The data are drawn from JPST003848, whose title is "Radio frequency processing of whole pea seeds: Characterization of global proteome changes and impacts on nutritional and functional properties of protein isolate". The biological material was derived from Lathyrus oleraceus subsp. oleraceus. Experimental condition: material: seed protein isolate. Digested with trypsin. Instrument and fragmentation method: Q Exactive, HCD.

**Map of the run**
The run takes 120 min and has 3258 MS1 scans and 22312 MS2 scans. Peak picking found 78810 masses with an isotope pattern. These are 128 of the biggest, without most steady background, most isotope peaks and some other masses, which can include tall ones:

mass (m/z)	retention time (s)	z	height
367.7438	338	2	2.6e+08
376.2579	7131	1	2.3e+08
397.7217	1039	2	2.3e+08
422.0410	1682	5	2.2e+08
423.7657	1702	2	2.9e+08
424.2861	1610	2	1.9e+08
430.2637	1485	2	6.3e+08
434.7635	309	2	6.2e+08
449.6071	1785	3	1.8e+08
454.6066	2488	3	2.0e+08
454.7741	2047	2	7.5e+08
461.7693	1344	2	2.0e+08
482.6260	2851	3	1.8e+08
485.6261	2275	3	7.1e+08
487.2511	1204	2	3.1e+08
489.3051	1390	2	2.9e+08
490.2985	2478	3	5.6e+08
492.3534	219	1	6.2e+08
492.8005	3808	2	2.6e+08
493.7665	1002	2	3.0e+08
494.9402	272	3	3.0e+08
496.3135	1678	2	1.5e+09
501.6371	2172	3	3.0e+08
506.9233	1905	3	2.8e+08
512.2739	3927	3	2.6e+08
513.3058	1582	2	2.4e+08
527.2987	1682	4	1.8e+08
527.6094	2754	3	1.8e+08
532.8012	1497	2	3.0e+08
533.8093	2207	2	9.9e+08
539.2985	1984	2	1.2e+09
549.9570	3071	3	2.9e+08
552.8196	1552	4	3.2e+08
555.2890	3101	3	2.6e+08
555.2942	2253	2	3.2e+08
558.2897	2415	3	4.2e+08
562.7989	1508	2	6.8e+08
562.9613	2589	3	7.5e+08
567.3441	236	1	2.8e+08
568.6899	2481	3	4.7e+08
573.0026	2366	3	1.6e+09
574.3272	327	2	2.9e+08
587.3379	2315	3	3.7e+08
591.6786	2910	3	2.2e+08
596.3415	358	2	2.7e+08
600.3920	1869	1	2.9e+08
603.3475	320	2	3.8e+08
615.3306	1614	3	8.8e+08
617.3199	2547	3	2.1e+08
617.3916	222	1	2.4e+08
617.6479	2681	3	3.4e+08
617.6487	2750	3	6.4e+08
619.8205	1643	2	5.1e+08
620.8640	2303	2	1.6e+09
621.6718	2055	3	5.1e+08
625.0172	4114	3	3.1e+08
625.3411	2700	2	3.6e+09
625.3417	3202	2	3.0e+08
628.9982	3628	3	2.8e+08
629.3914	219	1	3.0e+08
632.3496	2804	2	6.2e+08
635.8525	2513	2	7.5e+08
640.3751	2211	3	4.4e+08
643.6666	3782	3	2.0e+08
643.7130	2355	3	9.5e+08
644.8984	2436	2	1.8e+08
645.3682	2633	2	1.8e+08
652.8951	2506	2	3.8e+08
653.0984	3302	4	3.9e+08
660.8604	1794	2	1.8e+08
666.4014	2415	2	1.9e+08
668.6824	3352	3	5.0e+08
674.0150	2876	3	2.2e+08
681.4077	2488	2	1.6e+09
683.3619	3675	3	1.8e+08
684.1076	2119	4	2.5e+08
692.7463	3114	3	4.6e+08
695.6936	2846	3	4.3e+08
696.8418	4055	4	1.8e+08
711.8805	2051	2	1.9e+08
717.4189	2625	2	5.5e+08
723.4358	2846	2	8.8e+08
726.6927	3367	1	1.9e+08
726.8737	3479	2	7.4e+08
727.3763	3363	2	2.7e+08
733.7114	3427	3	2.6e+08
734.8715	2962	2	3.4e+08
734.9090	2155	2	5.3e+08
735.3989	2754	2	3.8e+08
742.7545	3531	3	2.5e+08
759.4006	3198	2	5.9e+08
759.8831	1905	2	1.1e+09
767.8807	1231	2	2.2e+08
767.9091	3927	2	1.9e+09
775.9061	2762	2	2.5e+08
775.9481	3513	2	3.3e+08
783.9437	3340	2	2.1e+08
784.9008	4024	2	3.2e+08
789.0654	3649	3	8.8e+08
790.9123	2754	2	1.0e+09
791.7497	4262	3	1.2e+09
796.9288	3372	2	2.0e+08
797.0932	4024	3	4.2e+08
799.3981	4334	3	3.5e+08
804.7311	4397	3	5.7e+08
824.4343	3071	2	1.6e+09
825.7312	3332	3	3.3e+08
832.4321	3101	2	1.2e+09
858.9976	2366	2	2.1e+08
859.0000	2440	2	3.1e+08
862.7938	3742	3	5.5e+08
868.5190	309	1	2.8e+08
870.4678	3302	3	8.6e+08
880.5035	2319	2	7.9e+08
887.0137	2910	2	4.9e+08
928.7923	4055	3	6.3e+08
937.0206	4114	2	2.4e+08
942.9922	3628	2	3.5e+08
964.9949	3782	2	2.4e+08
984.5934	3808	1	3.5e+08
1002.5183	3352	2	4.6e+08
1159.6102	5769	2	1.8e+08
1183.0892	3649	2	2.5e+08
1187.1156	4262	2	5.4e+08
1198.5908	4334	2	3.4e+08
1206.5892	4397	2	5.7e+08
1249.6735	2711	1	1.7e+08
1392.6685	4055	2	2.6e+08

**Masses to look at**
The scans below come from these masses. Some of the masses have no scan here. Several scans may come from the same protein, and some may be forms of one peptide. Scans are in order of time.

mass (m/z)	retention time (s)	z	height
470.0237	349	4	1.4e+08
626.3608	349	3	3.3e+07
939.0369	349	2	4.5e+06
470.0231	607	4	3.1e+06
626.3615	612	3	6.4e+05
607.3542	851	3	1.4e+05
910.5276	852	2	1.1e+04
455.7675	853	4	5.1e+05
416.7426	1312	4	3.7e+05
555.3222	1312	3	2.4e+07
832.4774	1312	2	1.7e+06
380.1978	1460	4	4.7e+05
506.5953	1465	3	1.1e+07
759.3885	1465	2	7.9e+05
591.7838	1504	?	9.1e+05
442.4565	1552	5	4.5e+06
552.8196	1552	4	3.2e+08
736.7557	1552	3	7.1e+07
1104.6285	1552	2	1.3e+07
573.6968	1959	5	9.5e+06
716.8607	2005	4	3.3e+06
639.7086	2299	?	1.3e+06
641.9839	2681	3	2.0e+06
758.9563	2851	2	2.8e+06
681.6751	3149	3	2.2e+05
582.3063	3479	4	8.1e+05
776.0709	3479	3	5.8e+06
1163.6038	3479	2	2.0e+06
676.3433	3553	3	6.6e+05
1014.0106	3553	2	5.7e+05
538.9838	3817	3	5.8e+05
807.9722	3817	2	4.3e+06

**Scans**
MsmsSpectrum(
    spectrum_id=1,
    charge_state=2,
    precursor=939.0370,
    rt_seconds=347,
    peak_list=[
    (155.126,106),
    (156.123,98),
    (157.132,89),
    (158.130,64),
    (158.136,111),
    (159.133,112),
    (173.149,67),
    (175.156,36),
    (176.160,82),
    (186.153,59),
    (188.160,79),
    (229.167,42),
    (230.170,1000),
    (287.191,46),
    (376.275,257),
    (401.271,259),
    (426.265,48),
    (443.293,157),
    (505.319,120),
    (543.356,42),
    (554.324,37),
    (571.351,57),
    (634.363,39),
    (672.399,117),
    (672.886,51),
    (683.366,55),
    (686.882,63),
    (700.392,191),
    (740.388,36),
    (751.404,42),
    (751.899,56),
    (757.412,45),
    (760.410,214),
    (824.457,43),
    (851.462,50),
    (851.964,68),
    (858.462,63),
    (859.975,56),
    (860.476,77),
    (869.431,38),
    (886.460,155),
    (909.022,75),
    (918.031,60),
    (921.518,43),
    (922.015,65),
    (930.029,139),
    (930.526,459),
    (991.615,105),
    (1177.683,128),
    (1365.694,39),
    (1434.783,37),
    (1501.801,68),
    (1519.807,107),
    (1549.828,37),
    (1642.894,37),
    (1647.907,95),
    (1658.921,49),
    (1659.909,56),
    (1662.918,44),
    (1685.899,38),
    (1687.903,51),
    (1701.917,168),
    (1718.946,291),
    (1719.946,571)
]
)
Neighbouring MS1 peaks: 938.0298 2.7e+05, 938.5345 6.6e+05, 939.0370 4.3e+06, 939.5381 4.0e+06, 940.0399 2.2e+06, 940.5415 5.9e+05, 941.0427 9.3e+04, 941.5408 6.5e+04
Peak annotations: 376.275: y1+ +K(+229.16); 505.319: y2+ +E; 634.363: y3+ +E; 991.615: y4+ +K(+229.16); 1177.683: y6+ +GE; 1434.783: y8+ +QE; 287.191: b1+ +(+229.16)-G; 443.293: b2+ +R; 571.351: b3+ +Q; 700.392: b4+ +E; 757.412: b5+ +G; 886.460: b6+ +E; 686.882: b8++ +K(+229.16)E; 1501.801: b9+ +E; 751.404: b9++; 426.265: b2-NH3+; 554.324: b3-NH3+; 683.366: b4-NH3+; 740.388: b5-NH3+; 869.431: b6-NH3+; 543.356: a3+; 672.399: a4+; 858.462: a6+; 930.029: precursor-H2O++; 930.526: precursor-NH3++; 230.170: tag ion; 751.899: b9++ M+1
Best hit: (+229.16)-GRQEGEK(+229.16)EEK(+229.16)
Est. probability: 0.99
Source protein: Convicilin (cvc, Q9M3X6) (or a close relative)

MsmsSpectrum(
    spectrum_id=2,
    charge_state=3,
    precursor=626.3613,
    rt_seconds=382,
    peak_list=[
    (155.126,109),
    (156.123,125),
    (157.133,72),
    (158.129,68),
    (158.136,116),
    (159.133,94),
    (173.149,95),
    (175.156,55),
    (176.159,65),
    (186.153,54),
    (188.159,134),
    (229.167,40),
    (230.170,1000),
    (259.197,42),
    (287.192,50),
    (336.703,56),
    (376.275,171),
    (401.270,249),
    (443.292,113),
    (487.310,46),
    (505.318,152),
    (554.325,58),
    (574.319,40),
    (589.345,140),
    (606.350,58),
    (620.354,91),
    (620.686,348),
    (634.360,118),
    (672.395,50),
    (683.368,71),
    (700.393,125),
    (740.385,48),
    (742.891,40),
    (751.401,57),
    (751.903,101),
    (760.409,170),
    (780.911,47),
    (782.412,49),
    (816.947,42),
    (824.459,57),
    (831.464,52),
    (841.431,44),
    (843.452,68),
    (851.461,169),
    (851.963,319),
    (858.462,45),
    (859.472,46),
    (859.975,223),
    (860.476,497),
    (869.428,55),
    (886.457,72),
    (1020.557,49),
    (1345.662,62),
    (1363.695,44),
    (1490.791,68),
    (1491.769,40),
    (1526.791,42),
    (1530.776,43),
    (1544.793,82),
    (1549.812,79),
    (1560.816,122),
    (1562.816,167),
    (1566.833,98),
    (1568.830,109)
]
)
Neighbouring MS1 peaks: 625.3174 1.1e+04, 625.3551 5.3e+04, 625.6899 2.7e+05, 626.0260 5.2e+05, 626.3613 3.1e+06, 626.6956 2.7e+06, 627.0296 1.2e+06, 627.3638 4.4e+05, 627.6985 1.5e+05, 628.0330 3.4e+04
The same neutral mass as scan 1, in a different charge state. Shared peaks include that scan's b1+, b2+, b4+, b6+, b9++, y1+, y2+ and y3+.
Peak annotations: 376.275: y1+ +K(+229.16); 505.318: y2+ +E; 634.360: y3+ +E; 589.345: y6++ +GEK(+229.16); 287.192: b1+ +(+229.16)-G; 443.292: b2+ +R; 700.393: b4+ +QE; 886.457: b6+ +GE; 751.401: b9++ +K(+229.16)EE; 487.310: y2-H2O+; 554.325: b3-NH3+; 683.368: b4-NH3+; 740.385: b5-NH3+; 869.428: b6-NH3+; 742.891: b9-NH3++; 259.197: a1+; 672.395: a4+; 858.462: a6+; 620.354: precursor-H2O+++; 620.686: precursor-NH3+++; 230.170: tag ion; 751.903: b9++ M+1; 859.472: a6+ M+1
Best hit: (+229.16)-GRQEGEK(+229.16)EEK(+229.16)
Est. probability: 0.99
Source protein: Convicilin (cvc, Q9M3X6) (or a close relative)

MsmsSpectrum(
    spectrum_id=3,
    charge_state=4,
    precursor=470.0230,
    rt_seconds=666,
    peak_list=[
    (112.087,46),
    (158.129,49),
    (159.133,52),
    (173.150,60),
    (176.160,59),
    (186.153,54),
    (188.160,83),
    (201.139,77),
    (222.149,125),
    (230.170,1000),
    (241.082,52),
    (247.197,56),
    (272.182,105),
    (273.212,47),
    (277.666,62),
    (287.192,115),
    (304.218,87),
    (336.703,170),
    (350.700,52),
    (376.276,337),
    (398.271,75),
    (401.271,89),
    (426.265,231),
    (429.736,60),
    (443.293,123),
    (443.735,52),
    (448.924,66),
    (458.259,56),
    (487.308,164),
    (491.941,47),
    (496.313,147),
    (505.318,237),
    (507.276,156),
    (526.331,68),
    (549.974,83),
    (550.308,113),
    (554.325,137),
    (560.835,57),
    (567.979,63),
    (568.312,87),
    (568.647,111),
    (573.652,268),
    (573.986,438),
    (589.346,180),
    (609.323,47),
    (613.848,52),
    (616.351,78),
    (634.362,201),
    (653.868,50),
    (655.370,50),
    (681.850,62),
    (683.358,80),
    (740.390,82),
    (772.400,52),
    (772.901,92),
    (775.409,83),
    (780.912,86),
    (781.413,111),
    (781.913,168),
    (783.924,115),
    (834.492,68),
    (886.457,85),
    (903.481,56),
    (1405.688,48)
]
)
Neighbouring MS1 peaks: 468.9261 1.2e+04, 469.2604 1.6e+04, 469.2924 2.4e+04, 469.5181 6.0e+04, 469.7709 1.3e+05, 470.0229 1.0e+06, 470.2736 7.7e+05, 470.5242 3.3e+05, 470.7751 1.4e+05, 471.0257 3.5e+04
Same neutral mass as scan 2, in a different charge state, but 5 min later. Recurring here: scan 2's b1+, b2+, b6+, y1+, y2+, y3+ and y6++.
Peak annotations: 376.276: y1+ +K(+229.16); 505.318: y2+ +E; 634.362: y3+ +E; 496.313: y4++ +K(+229.16); 560.835: y5++ +E; 589.346: y6++ +G; 653.868: y7++ +E; 287.192: b1+ +(+229.16)-G; 443.293: b2+ +R; 222.149: b2++; 350.700: b4++ +QE; 886.457: b6+ +GE; 443.735: b6++; 458.259: b8+++ +K(+229.16)E; 487.308: y2-H2O+; 616.351: y3-H2O+; 426.265: b2-NH3+; 554.325: b3-NH3+; 277.666: b3-NH3++; 740.390: b5-NH3+; 613.848: b7-NH3++; 112.087: imm. R-NH3; 230.170: tag ion
Best hit: (+229.16)-GRQEGEK(+229.16)EEK(+229.16)
Est. probability: 0.99
Source protein: Convicilin (cvc, Q9M3X6) (or a close relative)

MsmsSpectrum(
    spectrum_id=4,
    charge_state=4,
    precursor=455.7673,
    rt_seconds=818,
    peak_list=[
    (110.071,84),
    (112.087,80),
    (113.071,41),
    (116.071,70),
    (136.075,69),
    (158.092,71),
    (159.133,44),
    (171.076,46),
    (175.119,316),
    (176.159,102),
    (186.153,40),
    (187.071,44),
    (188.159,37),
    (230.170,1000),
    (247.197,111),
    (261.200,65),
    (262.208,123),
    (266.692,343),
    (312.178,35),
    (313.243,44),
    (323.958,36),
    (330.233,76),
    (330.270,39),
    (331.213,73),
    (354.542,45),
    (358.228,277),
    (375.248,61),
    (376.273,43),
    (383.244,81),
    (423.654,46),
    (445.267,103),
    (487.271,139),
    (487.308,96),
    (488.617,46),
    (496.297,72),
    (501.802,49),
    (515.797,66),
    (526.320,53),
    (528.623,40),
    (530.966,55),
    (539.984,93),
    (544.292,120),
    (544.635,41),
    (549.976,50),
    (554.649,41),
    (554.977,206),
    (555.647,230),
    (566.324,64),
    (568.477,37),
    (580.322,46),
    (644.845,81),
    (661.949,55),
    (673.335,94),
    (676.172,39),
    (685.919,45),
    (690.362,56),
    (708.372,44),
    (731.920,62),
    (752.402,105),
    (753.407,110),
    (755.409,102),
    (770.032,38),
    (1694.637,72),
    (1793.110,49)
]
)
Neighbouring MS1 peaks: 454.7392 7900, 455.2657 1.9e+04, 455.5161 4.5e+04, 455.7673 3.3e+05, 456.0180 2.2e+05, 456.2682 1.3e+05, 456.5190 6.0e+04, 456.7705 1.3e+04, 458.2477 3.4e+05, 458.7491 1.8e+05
Peak annotations: 175.119: y1+ +R; 266.692: y2++ +K(+229.16); 331.213: y3++ +E; 383.244: y5+++ +K(+229.16)E; 445.267: y7+++ +GE; 731.920: y8++ +E; 358.228: b1+ +(+229.16)-Q; 487.271: b2+ +E; 544.292: b3+ +G; 673.335: b4+ +E; 515.797: b5++ +K(+229.16); 580.322: b6++ +E; 644.845: b7++ +E; 158.092: y1-NH3+; 330.233: a1+; 112.087: imm. R-NH3; 230.170: tag ion
Best hit: (+229.16)-QEGEK(+229.16)EEK(+229.16)R
Est. probability: 0.99
Source protein: Convicilin (cvc, Q9M3X6) (or a close relative)

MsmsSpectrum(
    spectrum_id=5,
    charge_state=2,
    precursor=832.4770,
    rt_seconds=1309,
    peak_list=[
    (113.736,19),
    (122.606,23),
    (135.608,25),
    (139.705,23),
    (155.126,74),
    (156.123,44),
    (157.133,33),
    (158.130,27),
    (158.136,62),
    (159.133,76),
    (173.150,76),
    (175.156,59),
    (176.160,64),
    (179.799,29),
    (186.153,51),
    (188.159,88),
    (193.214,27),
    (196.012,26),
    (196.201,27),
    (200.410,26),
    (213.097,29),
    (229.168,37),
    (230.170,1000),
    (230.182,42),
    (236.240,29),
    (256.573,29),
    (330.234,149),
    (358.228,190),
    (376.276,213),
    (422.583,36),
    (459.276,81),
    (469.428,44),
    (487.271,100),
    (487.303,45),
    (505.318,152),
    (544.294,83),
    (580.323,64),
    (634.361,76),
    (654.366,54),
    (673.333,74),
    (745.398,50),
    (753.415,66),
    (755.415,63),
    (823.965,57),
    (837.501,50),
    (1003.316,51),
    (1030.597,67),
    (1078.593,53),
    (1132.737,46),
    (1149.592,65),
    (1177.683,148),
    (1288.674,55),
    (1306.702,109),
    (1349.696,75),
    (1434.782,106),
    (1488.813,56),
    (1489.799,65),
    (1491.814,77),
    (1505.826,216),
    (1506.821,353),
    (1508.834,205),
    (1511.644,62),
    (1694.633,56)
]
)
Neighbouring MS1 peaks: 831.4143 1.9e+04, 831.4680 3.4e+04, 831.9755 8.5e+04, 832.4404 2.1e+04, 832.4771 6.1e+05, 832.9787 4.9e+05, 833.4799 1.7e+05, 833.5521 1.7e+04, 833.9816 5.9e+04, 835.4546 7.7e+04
Compared with scan 4, the neutral mass is about 156.10 Da lighter. The peaks in common include scan 4's b1+, b2+, b3+, b4+ and b6++.
Peak annotations: 376.276: y1+ +K(+229.16); 505.318: y2+ +E; 634.361: y3+ +E; 1177.683: y6+ +GEK(+229.16); 358.228: b1+ +(+229.16)-Q; 487.271: b2+ +E; 544.294: b3+ +G; 673.333: b4+ +E; 1030.597: b5+ +K(+229.16); 580.323: b6++ +E; 1288.674: b7+ +E; 487.303: y2-H2O+; 330.234: a1+; 459.276: a2+; 823.965: precursor-NH3++; 230.170: tag ion
Best hit: (+229.16)-QEGEK(+229.16)EEK(+229.16)
Est. probability: 0.99
Source protein: Convicilin (cvc, Q9M3X6) (or a close relative)

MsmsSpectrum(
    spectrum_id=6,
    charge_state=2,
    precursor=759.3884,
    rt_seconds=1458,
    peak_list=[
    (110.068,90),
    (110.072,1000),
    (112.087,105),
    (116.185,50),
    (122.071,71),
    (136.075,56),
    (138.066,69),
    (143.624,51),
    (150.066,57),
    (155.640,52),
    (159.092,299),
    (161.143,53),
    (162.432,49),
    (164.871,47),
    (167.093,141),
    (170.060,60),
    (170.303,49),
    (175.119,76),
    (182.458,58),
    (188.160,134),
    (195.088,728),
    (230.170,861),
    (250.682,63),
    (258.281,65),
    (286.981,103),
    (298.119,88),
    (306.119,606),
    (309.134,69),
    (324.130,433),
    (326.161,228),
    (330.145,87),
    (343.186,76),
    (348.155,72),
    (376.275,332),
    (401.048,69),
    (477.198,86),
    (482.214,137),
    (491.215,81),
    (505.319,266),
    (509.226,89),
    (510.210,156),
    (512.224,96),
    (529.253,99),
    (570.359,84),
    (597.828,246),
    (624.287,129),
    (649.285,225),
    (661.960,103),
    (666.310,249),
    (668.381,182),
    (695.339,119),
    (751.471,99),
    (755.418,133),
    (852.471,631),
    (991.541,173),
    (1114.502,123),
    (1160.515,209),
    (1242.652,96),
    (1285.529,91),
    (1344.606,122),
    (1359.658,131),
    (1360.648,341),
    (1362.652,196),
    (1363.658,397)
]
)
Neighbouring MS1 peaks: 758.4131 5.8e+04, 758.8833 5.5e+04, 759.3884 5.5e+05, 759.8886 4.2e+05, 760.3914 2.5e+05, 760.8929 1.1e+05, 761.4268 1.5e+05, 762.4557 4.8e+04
Peak annotations: 376.275: y1+ +K(+229.16); 505.319: y2+ +E; 668.381: y3+ +Y; 755.418: y4+ +S; 852.471: y5+ +P; 597.828: y7++ +WR; 195.088: b2+ +HG; 324.130: b3+ +E; 510.210: b4+ +W; 666.310: b5+ +R; 991.541: y6-NH3+; 306.119: b3-H2O+; 649.285: b5-NH3+; 167.093: a2+; 482.214: a4+; 330.145: internal-PSY-H2O; 343.186: internal-WR; 348.155: internal-PSY; 477.198: internal-PSYE; 529.253: internal-GEWR; 110.072: imm. H; 112.087: imm. R-NH3; 136.075: imm. Y; 159.092: imm. W; 230.170: tag ion
Best hit: HGEWRPSYEK(+229.16)
Est. probability: 0.99
Source protein: Convicilin (cvc, Q9M3X6) (or a close relative)

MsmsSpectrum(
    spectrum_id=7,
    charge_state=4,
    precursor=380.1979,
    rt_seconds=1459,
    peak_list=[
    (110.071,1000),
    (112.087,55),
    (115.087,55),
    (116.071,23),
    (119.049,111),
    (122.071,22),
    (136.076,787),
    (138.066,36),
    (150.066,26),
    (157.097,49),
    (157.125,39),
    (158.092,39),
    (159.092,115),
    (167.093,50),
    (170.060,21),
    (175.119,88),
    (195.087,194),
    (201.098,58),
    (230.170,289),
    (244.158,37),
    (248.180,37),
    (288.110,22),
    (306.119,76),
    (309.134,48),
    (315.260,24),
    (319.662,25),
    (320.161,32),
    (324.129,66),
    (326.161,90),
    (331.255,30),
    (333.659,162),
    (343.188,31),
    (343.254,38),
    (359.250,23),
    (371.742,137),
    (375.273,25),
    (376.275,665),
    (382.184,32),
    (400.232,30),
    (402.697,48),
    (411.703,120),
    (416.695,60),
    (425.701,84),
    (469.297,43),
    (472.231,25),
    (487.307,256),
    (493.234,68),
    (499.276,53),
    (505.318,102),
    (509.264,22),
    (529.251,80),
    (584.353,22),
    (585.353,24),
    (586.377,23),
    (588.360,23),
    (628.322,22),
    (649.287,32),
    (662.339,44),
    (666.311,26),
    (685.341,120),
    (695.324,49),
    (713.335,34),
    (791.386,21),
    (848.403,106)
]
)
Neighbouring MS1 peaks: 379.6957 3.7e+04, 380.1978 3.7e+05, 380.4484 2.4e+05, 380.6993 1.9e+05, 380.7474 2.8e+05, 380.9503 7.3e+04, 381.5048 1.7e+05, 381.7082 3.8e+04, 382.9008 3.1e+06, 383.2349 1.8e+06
The same neutral mass as scan 6, at another charge and at about the same time. The peaks in common include that scan's b2+, b3+, b5+, y1+ and y2+.
Peak annotations: 376.275: y1+ +K(+229.16); 505.318: y2+ +E; 195.087: b2+ +HG; 324.129: b3+ +E; 666.311: b5+ +WR; 333.659: b5++; 382.184: b6++ +P; 425.701: b7++ +S; 359.250: y1-NH3+; 487.307: y2-H2O+; 244.158: y2-H2O++; 306.119: b3-H2O+; 649.287: b5-NH3+; 416.695: b7-H2O++; 167.093: a2+; 343.188: internal-WR; 472.231: internal-EWR; 529.251: internal-GEWR; 110.071: imm. H; 112.087: imm. R-NH3; 136.076: imm. Y; 159.092: imm. W; 230.170: tag ion
Best hit: HGEWRPSYEK(+229.16)
Est. probability: 0.99
Source protein: Convicilin (cvc, Q9M3X6) (or a close relative)

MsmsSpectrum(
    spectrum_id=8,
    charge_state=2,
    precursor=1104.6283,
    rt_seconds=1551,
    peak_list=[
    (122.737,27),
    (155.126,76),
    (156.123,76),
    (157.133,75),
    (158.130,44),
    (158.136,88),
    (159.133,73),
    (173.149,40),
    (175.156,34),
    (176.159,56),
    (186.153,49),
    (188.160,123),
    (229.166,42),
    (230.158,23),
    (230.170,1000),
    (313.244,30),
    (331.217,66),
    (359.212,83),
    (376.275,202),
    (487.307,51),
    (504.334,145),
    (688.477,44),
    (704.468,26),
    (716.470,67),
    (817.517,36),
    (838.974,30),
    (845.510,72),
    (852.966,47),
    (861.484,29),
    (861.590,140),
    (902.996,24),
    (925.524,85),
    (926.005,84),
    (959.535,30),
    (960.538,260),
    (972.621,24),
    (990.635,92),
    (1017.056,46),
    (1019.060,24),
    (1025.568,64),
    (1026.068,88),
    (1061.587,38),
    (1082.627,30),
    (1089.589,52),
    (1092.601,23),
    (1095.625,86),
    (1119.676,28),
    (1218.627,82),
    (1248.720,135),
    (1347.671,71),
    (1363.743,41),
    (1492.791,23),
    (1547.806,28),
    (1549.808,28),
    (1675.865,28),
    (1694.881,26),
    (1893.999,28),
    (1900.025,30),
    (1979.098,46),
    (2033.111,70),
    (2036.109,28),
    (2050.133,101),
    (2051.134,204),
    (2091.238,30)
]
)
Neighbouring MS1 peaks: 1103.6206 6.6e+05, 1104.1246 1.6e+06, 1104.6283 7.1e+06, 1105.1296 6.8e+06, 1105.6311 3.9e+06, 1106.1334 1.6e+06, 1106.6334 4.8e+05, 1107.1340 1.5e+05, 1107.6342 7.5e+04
Peak annotations: 376.275: y1+ +K(+229.16); 504.334: y2+ +Q; 861.590: y3+ +K(+229.16); 990.635: y4+ +E; 1119.676: y5+ +E; 1248.720: y6+ +E; 1363.743: y7+ +D; 1492.791: y8+ +E; 925.524: y9++ +K(+229.16); 359.212: b1+ +(+229.16)-E; 716.470: b2+ +K(+229.16); 845.510: b3+ +E; 960.538: b4+ +D; 1089.589: b5+ +E; 1218.627: b6+ +E; 1347.671: b7+ +E; 852.966: b8++ +K(+229.16); 487.307: y2-NH3+; 972.621: y4-H2O+; 331.217: a1+; 688.477: a2+; 817.517: a3+; 1061.587: a5+; 1095.625: precursor-H2O++; 230.170: tag ion
Best hit: (+229.16)-EK(+229.16)EDEEEK(+229.16)QK(+229.16)
Est. probability: 0.99
Source protein: Convicilin (cvc, Q9M3X6)

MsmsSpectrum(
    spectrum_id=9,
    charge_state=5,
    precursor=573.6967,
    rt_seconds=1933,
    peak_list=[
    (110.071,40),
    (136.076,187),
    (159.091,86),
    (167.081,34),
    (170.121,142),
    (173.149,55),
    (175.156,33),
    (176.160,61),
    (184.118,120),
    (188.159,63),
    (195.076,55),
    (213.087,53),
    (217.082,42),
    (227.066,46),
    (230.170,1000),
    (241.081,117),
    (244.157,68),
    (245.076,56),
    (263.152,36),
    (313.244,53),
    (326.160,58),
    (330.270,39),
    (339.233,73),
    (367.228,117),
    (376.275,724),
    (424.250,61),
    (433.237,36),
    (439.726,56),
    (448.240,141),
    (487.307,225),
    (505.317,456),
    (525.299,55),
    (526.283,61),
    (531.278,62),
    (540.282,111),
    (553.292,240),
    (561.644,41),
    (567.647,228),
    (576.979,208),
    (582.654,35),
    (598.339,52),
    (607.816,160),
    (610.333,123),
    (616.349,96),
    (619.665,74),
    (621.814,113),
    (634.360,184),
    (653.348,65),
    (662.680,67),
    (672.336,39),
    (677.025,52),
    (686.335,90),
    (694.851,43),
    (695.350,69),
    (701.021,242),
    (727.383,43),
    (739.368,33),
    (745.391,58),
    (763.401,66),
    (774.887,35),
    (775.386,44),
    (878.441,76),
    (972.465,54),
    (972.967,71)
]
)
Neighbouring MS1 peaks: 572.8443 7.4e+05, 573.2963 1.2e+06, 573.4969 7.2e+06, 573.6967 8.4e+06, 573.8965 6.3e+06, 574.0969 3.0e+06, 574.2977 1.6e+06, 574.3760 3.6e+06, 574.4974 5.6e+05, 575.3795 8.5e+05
Peak annotations: 376.275: y1+ +K(+229.16); 505.317: y2+ +E; 634.360: y3+ +E; 763.401: y4+ +E; 367.228: b1+ +(+229.16)-H; 184.118: b1++; 424.250: b2+ +G; 553.292: b3+ +E; 739.368: b4+ +W; 448.240: b5++ +R; 540.282: b7++ +PS; 621.814: b8++ +Y; 686.335: b9++ +E; 576.979: b10+++ +K(+229.16); 619.665: b11+++ +Q; 662.680: b12+++ +E; 701.021: b13+++ +D; 487.307: y2-H2O+; 244.157: y2-H2O++; 616.349: y3-H2O+; 745.391: y4-H2O+; 531.278: b7-H2O++; 339.233: a1+; 525.299: a3+; 217.082: internal-ED-CO; 227.066: internal-ED-H2O; 245.076: internal-ED; 110.071: imm. H; 136.076: imm. Y; 159.091: imm. W; 230.170: tag ion
Best hit: (+229.16)-HGEWRPSYEK(+229.16)QEDEEEK(+229.16) via the M+1 peak
Est. probability: 0.55
Also possible: (+229.16)-HGEWRPSYEK(+229.16)EEDEEEK(+229.16) (0.35)
Source protein: Convicilin (cvc, Q9M3X6), if the peptide is right

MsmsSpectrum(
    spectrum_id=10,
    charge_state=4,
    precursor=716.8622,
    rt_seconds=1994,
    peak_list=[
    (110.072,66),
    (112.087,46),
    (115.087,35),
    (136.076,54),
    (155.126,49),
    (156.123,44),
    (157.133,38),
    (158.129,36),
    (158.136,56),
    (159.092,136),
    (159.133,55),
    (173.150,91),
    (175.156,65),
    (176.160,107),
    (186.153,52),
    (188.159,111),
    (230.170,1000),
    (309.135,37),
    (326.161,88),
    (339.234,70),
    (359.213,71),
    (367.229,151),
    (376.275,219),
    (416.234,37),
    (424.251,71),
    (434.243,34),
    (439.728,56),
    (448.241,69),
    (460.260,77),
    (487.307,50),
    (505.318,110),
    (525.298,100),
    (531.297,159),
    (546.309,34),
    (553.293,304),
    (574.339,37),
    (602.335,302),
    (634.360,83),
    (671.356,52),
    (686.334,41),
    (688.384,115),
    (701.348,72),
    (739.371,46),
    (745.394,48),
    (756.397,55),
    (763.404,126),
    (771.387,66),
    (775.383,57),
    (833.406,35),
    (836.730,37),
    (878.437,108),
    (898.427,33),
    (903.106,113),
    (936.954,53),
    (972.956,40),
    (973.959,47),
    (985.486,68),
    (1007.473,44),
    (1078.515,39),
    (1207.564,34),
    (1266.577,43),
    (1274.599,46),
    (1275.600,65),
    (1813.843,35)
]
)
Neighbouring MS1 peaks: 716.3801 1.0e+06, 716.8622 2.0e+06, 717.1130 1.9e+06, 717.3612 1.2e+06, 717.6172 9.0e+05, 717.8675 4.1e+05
Peak annotations: 376.275: y1+ +K(+229.16); 505.318: y2+ +E; 634.360: y3+ +E; 763.404: y4+ +E; 878.437: y5+ +D; 1007.473: y6+ +E; 936.954: y11++; 985.486: y12++ +P; 771.387: y14+++ +WR; 833.406: y16+++ +GE; 367.229: b1+ +(+229.16)-H; 424.251: b2+ +G; 553.293: b3+ +E; 739.371: b4+ +W; 448.241: b5++ +R; 686.334: b9++; 701.348: b13+++; 487.307: y2-H2O+; 745.394: y4-H2O+; 339.234: a1+; 525.298: a3+; 110.072: imm. H; 112.087: imm. R-NH3; 136.076: imm. Y; 159.092: imm. W; 230.170: tag ion
Best hit: (+229.16)-HGEWRPSYEK(+229.16)EEDEEEK(+229.16)
Est. probability: 0.99
Source protein: a variant or close relative of Convicilin (cvc, Q9M3X6)

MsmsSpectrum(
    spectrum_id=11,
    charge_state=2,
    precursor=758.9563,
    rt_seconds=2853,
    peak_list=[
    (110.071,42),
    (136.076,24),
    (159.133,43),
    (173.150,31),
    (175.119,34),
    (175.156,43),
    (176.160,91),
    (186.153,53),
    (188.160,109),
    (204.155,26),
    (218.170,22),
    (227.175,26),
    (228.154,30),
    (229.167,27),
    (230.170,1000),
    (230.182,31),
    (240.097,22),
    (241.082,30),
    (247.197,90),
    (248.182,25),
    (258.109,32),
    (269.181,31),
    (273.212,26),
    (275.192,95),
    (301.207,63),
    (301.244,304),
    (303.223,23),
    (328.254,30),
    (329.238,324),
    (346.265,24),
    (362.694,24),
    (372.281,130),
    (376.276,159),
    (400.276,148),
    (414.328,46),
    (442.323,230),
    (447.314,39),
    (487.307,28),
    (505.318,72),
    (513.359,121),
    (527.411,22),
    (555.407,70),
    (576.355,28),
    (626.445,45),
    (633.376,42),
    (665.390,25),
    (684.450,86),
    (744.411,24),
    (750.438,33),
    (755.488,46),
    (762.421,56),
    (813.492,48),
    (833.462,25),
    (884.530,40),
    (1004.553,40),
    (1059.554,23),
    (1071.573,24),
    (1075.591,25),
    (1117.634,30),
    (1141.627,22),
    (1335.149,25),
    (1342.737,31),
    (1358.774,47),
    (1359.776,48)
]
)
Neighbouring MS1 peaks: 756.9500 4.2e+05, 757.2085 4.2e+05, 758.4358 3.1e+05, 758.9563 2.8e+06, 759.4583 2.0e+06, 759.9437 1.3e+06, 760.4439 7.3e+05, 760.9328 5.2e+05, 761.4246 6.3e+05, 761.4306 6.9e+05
Peak annotations: 376.276: y1+ +K(+229.16); 505.318: y2+ +E; 633.376: y3+ +Q; 762.421: y4+ +E; 1004.553: y6+ +LE; 1117.634: y7+ +L; 301.207: b1+ +(+229.16)-A; 400.276: b2+ +V; 513.359: b3+ +L; 626.445: b4+ +L; 755.488: b5+ +E; 884.530: b6+ +E; 1141.627: b8+ +QE; 487.307: y2-H2O+; 744.411: y4-H2O+; 273.212: a1+; 372.281: a2+; 750.438: precursor-NH3++; 230.170: tag ion
Best hit: (+229.16)-AVLLEEQEK(+229.16)
Est. probability: 0.98
Source protein: a variant or close relative of Convicilin (cvc, Q9M3X6)

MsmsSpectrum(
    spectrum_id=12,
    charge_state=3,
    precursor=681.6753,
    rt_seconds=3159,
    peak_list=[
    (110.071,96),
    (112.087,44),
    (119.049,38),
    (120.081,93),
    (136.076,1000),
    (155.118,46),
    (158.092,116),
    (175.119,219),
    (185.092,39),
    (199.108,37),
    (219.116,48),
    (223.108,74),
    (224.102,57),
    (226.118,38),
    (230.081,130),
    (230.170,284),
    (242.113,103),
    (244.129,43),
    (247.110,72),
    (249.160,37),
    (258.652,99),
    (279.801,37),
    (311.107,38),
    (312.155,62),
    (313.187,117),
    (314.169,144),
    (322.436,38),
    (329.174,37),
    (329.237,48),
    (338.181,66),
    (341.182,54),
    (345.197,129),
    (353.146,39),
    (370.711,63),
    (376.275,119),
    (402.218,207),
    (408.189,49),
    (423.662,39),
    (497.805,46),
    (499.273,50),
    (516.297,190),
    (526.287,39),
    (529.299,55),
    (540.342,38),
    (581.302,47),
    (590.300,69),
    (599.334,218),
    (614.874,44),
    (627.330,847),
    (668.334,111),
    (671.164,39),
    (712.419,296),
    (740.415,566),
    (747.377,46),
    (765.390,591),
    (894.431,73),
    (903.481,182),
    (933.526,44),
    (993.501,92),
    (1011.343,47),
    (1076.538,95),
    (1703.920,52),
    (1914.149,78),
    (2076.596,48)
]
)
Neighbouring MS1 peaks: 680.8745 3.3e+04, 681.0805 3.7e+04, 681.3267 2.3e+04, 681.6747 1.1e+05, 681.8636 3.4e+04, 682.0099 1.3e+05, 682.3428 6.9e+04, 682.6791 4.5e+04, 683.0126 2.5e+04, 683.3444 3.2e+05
Peak annotations: 175.119: y1+ +R; 338.181: y2+ +Y; 581.302: y5+ +GVS; 668.334: y6+ +S; 765.390: y7+ +P; 894.431: y8+ +E; 993.501: y9+ +V; 345.197: b1+ +(+229.16)-D; 402.218: b2+ +G; 499.273: b3+ +P; 627.330: b4+ +Q; 740.415: b5+ +L; 903.481: b6+ +Y; 158.092: y1-NH3+; 408.189: y3-NH3+; 747.377: y7-H2O+; 1076.538: y10-CH4SO+; 599.334: a4+; 712.419: a5+; 185.092: internal-PS; 219.116: internal-M(+15.99)V-CO; 224.102: internal-PSG-H2O; 226.118: internal-PQ; 242.113: internal-PSG; 244.129: internal-SGV; 247.110: internal-M(+15.99)V; 311.107: internal-YM(+15.99); 341.182: internal-PSGV; 112.087: imm. R-NH3; 136.076: imm. Y; 230.170: tag ion
Best hit: (+229.16)-DGPQLYM(+15.99)VEPSGVSYR
Est. probability: 0.99
Source protein: Proteasome subunit alpha type (KIW84_012258, A0A9D5BHA0)

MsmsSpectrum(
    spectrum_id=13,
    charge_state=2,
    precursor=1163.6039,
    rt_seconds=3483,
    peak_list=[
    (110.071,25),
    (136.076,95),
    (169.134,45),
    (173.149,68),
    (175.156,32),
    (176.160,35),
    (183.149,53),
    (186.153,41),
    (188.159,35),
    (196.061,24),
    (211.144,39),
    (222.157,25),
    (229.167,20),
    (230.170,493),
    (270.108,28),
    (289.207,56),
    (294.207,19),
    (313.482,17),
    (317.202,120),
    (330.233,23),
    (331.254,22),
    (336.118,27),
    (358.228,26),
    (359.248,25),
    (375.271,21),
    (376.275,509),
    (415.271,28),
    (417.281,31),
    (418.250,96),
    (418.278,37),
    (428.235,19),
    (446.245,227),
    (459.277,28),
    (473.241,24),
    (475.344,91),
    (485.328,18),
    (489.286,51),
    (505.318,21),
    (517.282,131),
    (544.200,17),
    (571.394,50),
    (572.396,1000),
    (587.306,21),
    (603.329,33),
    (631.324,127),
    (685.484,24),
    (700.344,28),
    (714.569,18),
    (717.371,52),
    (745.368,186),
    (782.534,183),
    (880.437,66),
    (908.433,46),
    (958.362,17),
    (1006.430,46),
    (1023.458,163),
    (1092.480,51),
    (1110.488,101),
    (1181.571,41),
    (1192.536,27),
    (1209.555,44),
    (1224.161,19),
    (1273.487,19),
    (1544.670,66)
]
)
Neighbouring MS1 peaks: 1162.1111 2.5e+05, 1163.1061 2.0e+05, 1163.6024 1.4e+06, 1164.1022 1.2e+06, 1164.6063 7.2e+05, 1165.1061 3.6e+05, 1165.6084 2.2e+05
Peak annotations: 376.275: y1+ +K(+229.16); 475.344: y2+ +V; 572.396: y3+ +P; 685.484: y4+ +I; 782.534: y5+ +P; 317.202: b1+ +(+229.16)-S; 446.245: b2+ +E; 517.282: b3+ +A; 631.324: b4+ +N; 745.368: b5+ +N; 908.433: b6+ +Y; 1023.458: b7+ +D; 1110.488: b8+ +S; 1209.555: b9+ +V; 1544.670: b12+ +YGD; 359.248: y1-NH3+; 428.235: b2-H2O+; 1006.430: b7-NH3+; 1092.480: b8-H2O+; 1192.536: b9-NH3+; 289.207: a1+; 418.250: a2+; 489.286: a3+; 603.329: a4+; 717.371: a5+; 880.437: a6+; 183.149: internal-PI-CO; 211.144: internal-PI; 270.108: internal-GDP; 336.118: internal-YGD; 136.076: imm. Y; 230.170: tag ion
Best hit: (+229.16)-SEANNYDSVYGDPIPVK(+229.16)
Est. probability: 0.99
Source protein: Proteasome subunit alpha type (KIW84_012258, A0A9D5BHA0)

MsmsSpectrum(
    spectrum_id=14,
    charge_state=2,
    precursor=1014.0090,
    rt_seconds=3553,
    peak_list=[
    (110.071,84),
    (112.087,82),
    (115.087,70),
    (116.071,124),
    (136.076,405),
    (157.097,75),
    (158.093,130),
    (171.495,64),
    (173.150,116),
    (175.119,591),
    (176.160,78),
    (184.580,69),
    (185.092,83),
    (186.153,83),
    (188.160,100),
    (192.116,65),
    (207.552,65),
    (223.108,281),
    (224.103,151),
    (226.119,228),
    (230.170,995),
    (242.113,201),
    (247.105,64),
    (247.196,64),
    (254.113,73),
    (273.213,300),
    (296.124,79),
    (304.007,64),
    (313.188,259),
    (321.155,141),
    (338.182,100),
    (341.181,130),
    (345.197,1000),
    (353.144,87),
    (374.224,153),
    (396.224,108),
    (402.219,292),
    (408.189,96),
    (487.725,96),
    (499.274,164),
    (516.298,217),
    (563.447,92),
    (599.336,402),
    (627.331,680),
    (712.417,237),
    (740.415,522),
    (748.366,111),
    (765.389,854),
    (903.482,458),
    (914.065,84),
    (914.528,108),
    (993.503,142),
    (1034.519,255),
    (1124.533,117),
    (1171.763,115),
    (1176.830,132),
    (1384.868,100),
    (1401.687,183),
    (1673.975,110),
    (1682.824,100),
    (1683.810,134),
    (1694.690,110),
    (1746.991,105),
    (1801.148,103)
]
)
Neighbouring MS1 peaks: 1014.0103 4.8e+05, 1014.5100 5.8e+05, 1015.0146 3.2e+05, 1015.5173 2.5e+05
Compared with scan 12, the neutral mass is about 16.00 Da lighter. The peaks in common include scan 12's b3+, b4+, b5+, b6+, y1+, y2+, y7+ and y9+.
Peak annotations: 175.119: y1+ +R; 338.182: y2+ +Y; 765.389: y7+; 993.503: y9+ +VE; 1124.533: y10+ +M; 1682.824: y15+; 345.197: b1+ +(+229.16)-D; 402.219: b2+ +G; 499.274: b3+ +P; 627.331: b4+ +Q; 740.415: b5+ +L; 903.482: b6+ +Y; 1034.519: b7+ +M; 158.093: y1-NH3+; 321.155: y2-NH3+; 408.189: y3-NH3+; 748.366: y7-NH3+; 374.224: a2+; 599.336: a4+; 712.417: a5+; 157.097: internal-GV; 185.092: internal-PS; 224.103: internal-PSG-H2O; 226.119: internal-PQ; 242.113: internal-PSG; 341.181: internal-PSGV; 396.224: internal-GPQL; 112.087: imm. R-NH3; 136.076: imm. Y; 230.170: tag ion
Best hit: (+229.16)-DGPQLYMVEPSGVSYR
Est. probability: 0.99
Source protein: Proteasome subunit alpha type (KIW84_012258, A0A9D5BHA0)

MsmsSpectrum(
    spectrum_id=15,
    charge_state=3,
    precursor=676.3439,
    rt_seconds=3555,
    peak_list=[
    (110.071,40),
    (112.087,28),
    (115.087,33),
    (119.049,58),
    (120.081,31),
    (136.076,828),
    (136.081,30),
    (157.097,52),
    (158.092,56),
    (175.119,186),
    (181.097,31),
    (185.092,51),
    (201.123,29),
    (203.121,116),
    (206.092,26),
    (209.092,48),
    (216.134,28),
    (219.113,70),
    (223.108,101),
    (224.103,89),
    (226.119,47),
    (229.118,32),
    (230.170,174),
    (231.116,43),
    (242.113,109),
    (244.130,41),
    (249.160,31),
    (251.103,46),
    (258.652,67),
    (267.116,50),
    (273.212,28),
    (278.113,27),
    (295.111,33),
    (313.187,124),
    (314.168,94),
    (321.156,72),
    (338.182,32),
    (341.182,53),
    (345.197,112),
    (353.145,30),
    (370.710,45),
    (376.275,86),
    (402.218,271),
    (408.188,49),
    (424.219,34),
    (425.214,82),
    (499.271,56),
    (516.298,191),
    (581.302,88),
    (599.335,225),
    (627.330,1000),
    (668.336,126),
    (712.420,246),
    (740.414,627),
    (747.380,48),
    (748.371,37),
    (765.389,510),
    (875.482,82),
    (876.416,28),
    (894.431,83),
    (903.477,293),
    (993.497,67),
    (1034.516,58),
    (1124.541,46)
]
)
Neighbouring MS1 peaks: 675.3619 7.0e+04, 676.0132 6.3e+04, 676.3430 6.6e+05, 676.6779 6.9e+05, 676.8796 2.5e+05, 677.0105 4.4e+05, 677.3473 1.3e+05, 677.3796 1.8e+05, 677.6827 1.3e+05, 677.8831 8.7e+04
Same neutral mass as scan 14, in a different charge state and at about the same time. Recurring here: scan 14's b5+, b6+, b7+, y1+, y2+, y7+, y9+ and y10+.
Peak annotations: 175.119: y1+ +R; 338.182: y2+ +Y; 425.214: y3+ +S; 581.302: y5+ +GV; 668.336: y6+ +S; 765.389: y7+ +P; 894.431: y8+ +E; 993.497: y9+ +V; 1124.541: y10+ +M; 345.197: b1+ +(+229.16)-D; 402.218: b2+ +G; 499.271: b3+ +P; 627.330: b4+ +Q; 740.414: b5+ +L; 903.477: b6+ +Y; 1034.516: b7+ +M; 158.092: y1-NH3+; 321.156: y2-NH3+; 408.188: y3-NH3+; 747.380: y7-H2O+; 876.416: y8-H2O+; 599.335: a4+; 712.420: a5+; 875.482: a6+; 157.097: internal-GV; 185.092: internal-PS; 201.123: internal-VE-CO; 203.121: internal-MV-CO; 223.108: internal-SY-CO; 224.103: internal-PSG-H2O; 226.119: internal-PQ; 229.118: internal-VE; 231.116: internal-MV; 242.113: internal-PSG; 244.130: internal-SGV; 251.103: internal-SY; 267.116: internal-YM-CO; 295.111: internal-YM; 341.182: internal-PSGV; 112.087: imm. R-NH3; 136.076: imm. Y; 230.170: tag ion
Best hit: (+229.16)-DGPQLYMVEPSGVSYR
Est. probability: 0.99
Source protein: Proteasome subunit alpha type (KIW84_012258, A0A9D5BHA0)

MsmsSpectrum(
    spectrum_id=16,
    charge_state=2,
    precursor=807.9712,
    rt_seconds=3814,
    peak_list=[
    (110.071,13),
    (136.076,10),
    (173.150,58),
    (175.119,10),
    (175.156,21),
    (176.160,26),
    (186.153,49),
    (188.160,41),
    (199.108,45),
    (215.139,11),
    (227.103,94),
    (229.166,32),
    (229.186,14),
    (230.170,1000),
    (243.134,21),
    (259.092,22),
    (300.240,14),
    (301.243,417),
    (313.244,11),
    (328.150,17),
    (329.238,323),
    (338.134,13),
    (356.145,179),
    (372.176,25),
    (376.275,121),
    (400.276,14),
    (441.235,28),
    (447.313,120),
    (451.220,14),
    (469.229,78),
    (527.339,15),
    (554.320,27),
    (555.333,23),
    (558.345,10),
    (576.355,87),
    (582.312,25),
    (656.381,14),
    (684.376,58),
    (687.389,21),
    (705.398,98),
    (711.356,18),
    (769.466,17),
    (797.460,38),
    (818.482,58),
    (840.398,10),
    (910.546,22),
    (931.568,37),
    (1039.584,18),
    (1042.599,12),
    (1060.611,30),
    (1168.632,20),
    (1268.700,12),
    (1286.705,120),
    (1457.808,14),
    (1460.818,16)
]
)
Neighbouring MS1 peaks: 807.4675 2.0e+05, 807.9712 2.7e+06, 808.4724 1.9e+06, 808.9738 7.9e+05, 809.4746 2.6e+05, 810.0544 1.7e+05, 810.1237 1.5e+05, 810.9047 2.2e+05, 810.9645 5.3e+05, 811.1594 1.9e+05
Peak annotations: 376.275: y1+ +K(+229.16); 447.313: y2+ +A; 576.355: y3+ +E; 705.398: y4+ +E; 818.482: y5+ +L; 931.568: y6+ +L; 1060.611: y7+ +E; 1286.705: y9+ +PE; 329.238: b1+ +(+229.16)-V; 555.333: b3+ +PE; 684.376: b4+ +E; 797.460: b5+ +L; 910.546: b6+ +L; 1039.584: b7+ +E; 1168.632: b8+ +E; 558.345: y3-H2O+; 687.389: y4-H2O+; 1042.599: y7-H2O+; 1268.700: y9-H2O+; 301.243: a1+; 527.339: a3+; 656.381: a4+; 769.466: a5+; 199.108: internal-PE-CO; 215.139: internal-EL-CO; 227.103: internal-PE; 243.134: internal-EL; 259.092: internal-EE; 338.134: internal-PEE-H2O; 356.145: internal-PEE; 372.176: internal-EEL; 469.229: internal-PEEL; 582.312: internal-PEELL; 711.356: internal-PEELLE; 230.170: tag ion
Best hit: (+229.16)-VPEELLEEAK(+229.16)
Est. probability: 0.99
Source protein: Proteasome subunit alpha type (KIW84_012258, A0A9D5BHA0)

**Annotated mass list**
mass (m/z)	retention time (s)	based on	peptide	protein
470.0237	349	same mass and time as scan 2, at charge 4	(+229.16)-GRQEGEK(+229.16)EEK(+229.16)	cvc (or a close relative)
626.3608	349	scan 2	(+229.16)-GRQEGEK(+229.16)EEK(+229.16)	cvc (or a close relative)
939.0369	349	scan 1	(+229.16)-GRQEGEK(+229.16)EEK(+229.16)	cvc (or a close relative)
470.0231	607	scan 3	(+229.16)-GRQEGEK(+229.16)EEK(+229.16)	cvc (or a close relative)
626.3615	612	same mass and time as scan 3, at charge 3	(+229.16)-GRQEGEK(+229.16)EEK(+229.16)	cvc (or a close relative)
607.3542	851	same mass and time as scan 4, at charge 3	(+229.16)-QEGEK(+229.16)EEK(+229.16)R	cvc (or a close relative)
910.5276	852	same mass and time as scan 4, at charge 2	(+229.16)-QEGEK(+229.16)EEK(+229.16)R	cvc (or a close relative)
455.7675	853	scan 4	(+229.16)-QEGEK(+229.16)EEK(+229.16)R	cvc (or a close relative)
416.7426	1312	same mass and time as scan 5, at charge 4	(+229.16)-QEGEK(+229.16)EEK(+229.16)	cvc (or a close relative)
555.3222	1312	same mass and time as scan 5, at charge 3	(+229.16)-QEGEK(+229.16)EEK(+229.16)	cvc (or a close relative)
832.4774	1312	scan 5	(+229.16)-QEGEK(+229.16)EEK(+229.16)	cvc (or a close relative)
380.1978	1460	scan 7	HGEWRPSYEK(+229.16)	cvc (or a close relative)
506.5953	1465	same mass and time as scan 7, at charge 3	HGEWRPSYEK(+229.16)	cvc (or a close relative)
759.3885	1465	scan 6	HGEWRPSYEK(+229.16)	cvc (or a close relative)
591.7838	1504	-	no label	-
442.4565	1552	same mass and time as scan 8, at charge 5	(+229.16)-EK(+229.16)EDEEEK(+229.16)QK(+229.16)	cvc
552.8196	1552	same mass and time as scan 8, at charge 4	(+229.16)-EK(+229.16)EDEEEK(+229.16)QK(+229.16)	cvc
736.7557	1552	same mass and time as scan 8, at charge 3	(+229.16)-EK(+229.16)EDEEEK(+229.16)QK(+229.16)	cvc
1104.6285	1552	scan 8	(+229.16)-EK(+229.16)EDEEEK(+229.16)QK(+229.16)	cvc
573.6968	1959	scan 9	(+229.16)-HGEWRPSYEK(+229.16)QEDEEEK(+229.16) via the M+1 peak (uncertain)	cvc, if the peptide is right
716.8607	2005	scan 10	(+229.16)-HGEWRPSYEK(+229.16)EEDEEEK(+229.16)	a variant or close relative of cvc
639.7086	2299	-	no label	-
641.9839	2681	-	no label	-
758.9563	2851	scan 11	(+229.16)-AVLLEEQEK(+229.16)	a variant or close relative of cvc
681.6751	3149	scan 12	(+229.16)-DGPQLYM(+15.99)VEPSGVSYR	Proteasome subunit alpha type (A0A9D5BHA0)
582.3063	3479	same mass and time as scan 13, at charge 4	(+229.16)-SEANNYDSVYGDPIPVK(+229.16)	Proteasome subunit alpha type (A0A9D5BHA0)
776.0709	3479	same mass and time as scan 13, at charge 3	(+229.16)-SEANNYDSVYGDPIPVK(+229.16)	Proteasome subunit alpha type (A0A9D5BHA0)
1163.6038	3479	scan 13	(+229.16)-SEANNYDSVYGDPIPVK(+229.16)	Proteasome subunit alpha type (A0A9D5BHA0)
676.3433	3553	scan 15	(+229.16)-DGPQLYMVEPSGVSYR	Proteasome subunit alpha type (A0A9D5BHA0)
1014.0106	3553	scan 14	(+229.16)-DGPQLYMVEPSGVSYR	Proteasome subunit alpha type (A0A9D5BHA0)
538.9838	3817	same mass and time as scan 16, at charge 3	(+229.16)-VPEELLEEAK(+229.16)	Proteasome subunit alpha type (A0A9D5BHA0)
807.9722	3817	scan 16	(+229.16)-VPEELLEEAK(+229.16)	Proteasome subunit alpha type (A0A9D5BHA0)

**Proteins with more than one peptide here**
- Scans 1, 2, 3, 4, 5, 6, 7, 8, 10 and 11: 7 peptides of Convicilin (cvc, Q9M3X6) or of its close relatives. Scan 9 may belong here too.
- Scans 12, 13, 14, 15 and 16: 3 peptides of Proteasome subunit alpha type (KIW84_012258, A0A9D5BHA0). These scans cover residues 117-133, 167-182 and 250-259 of its 272 residues.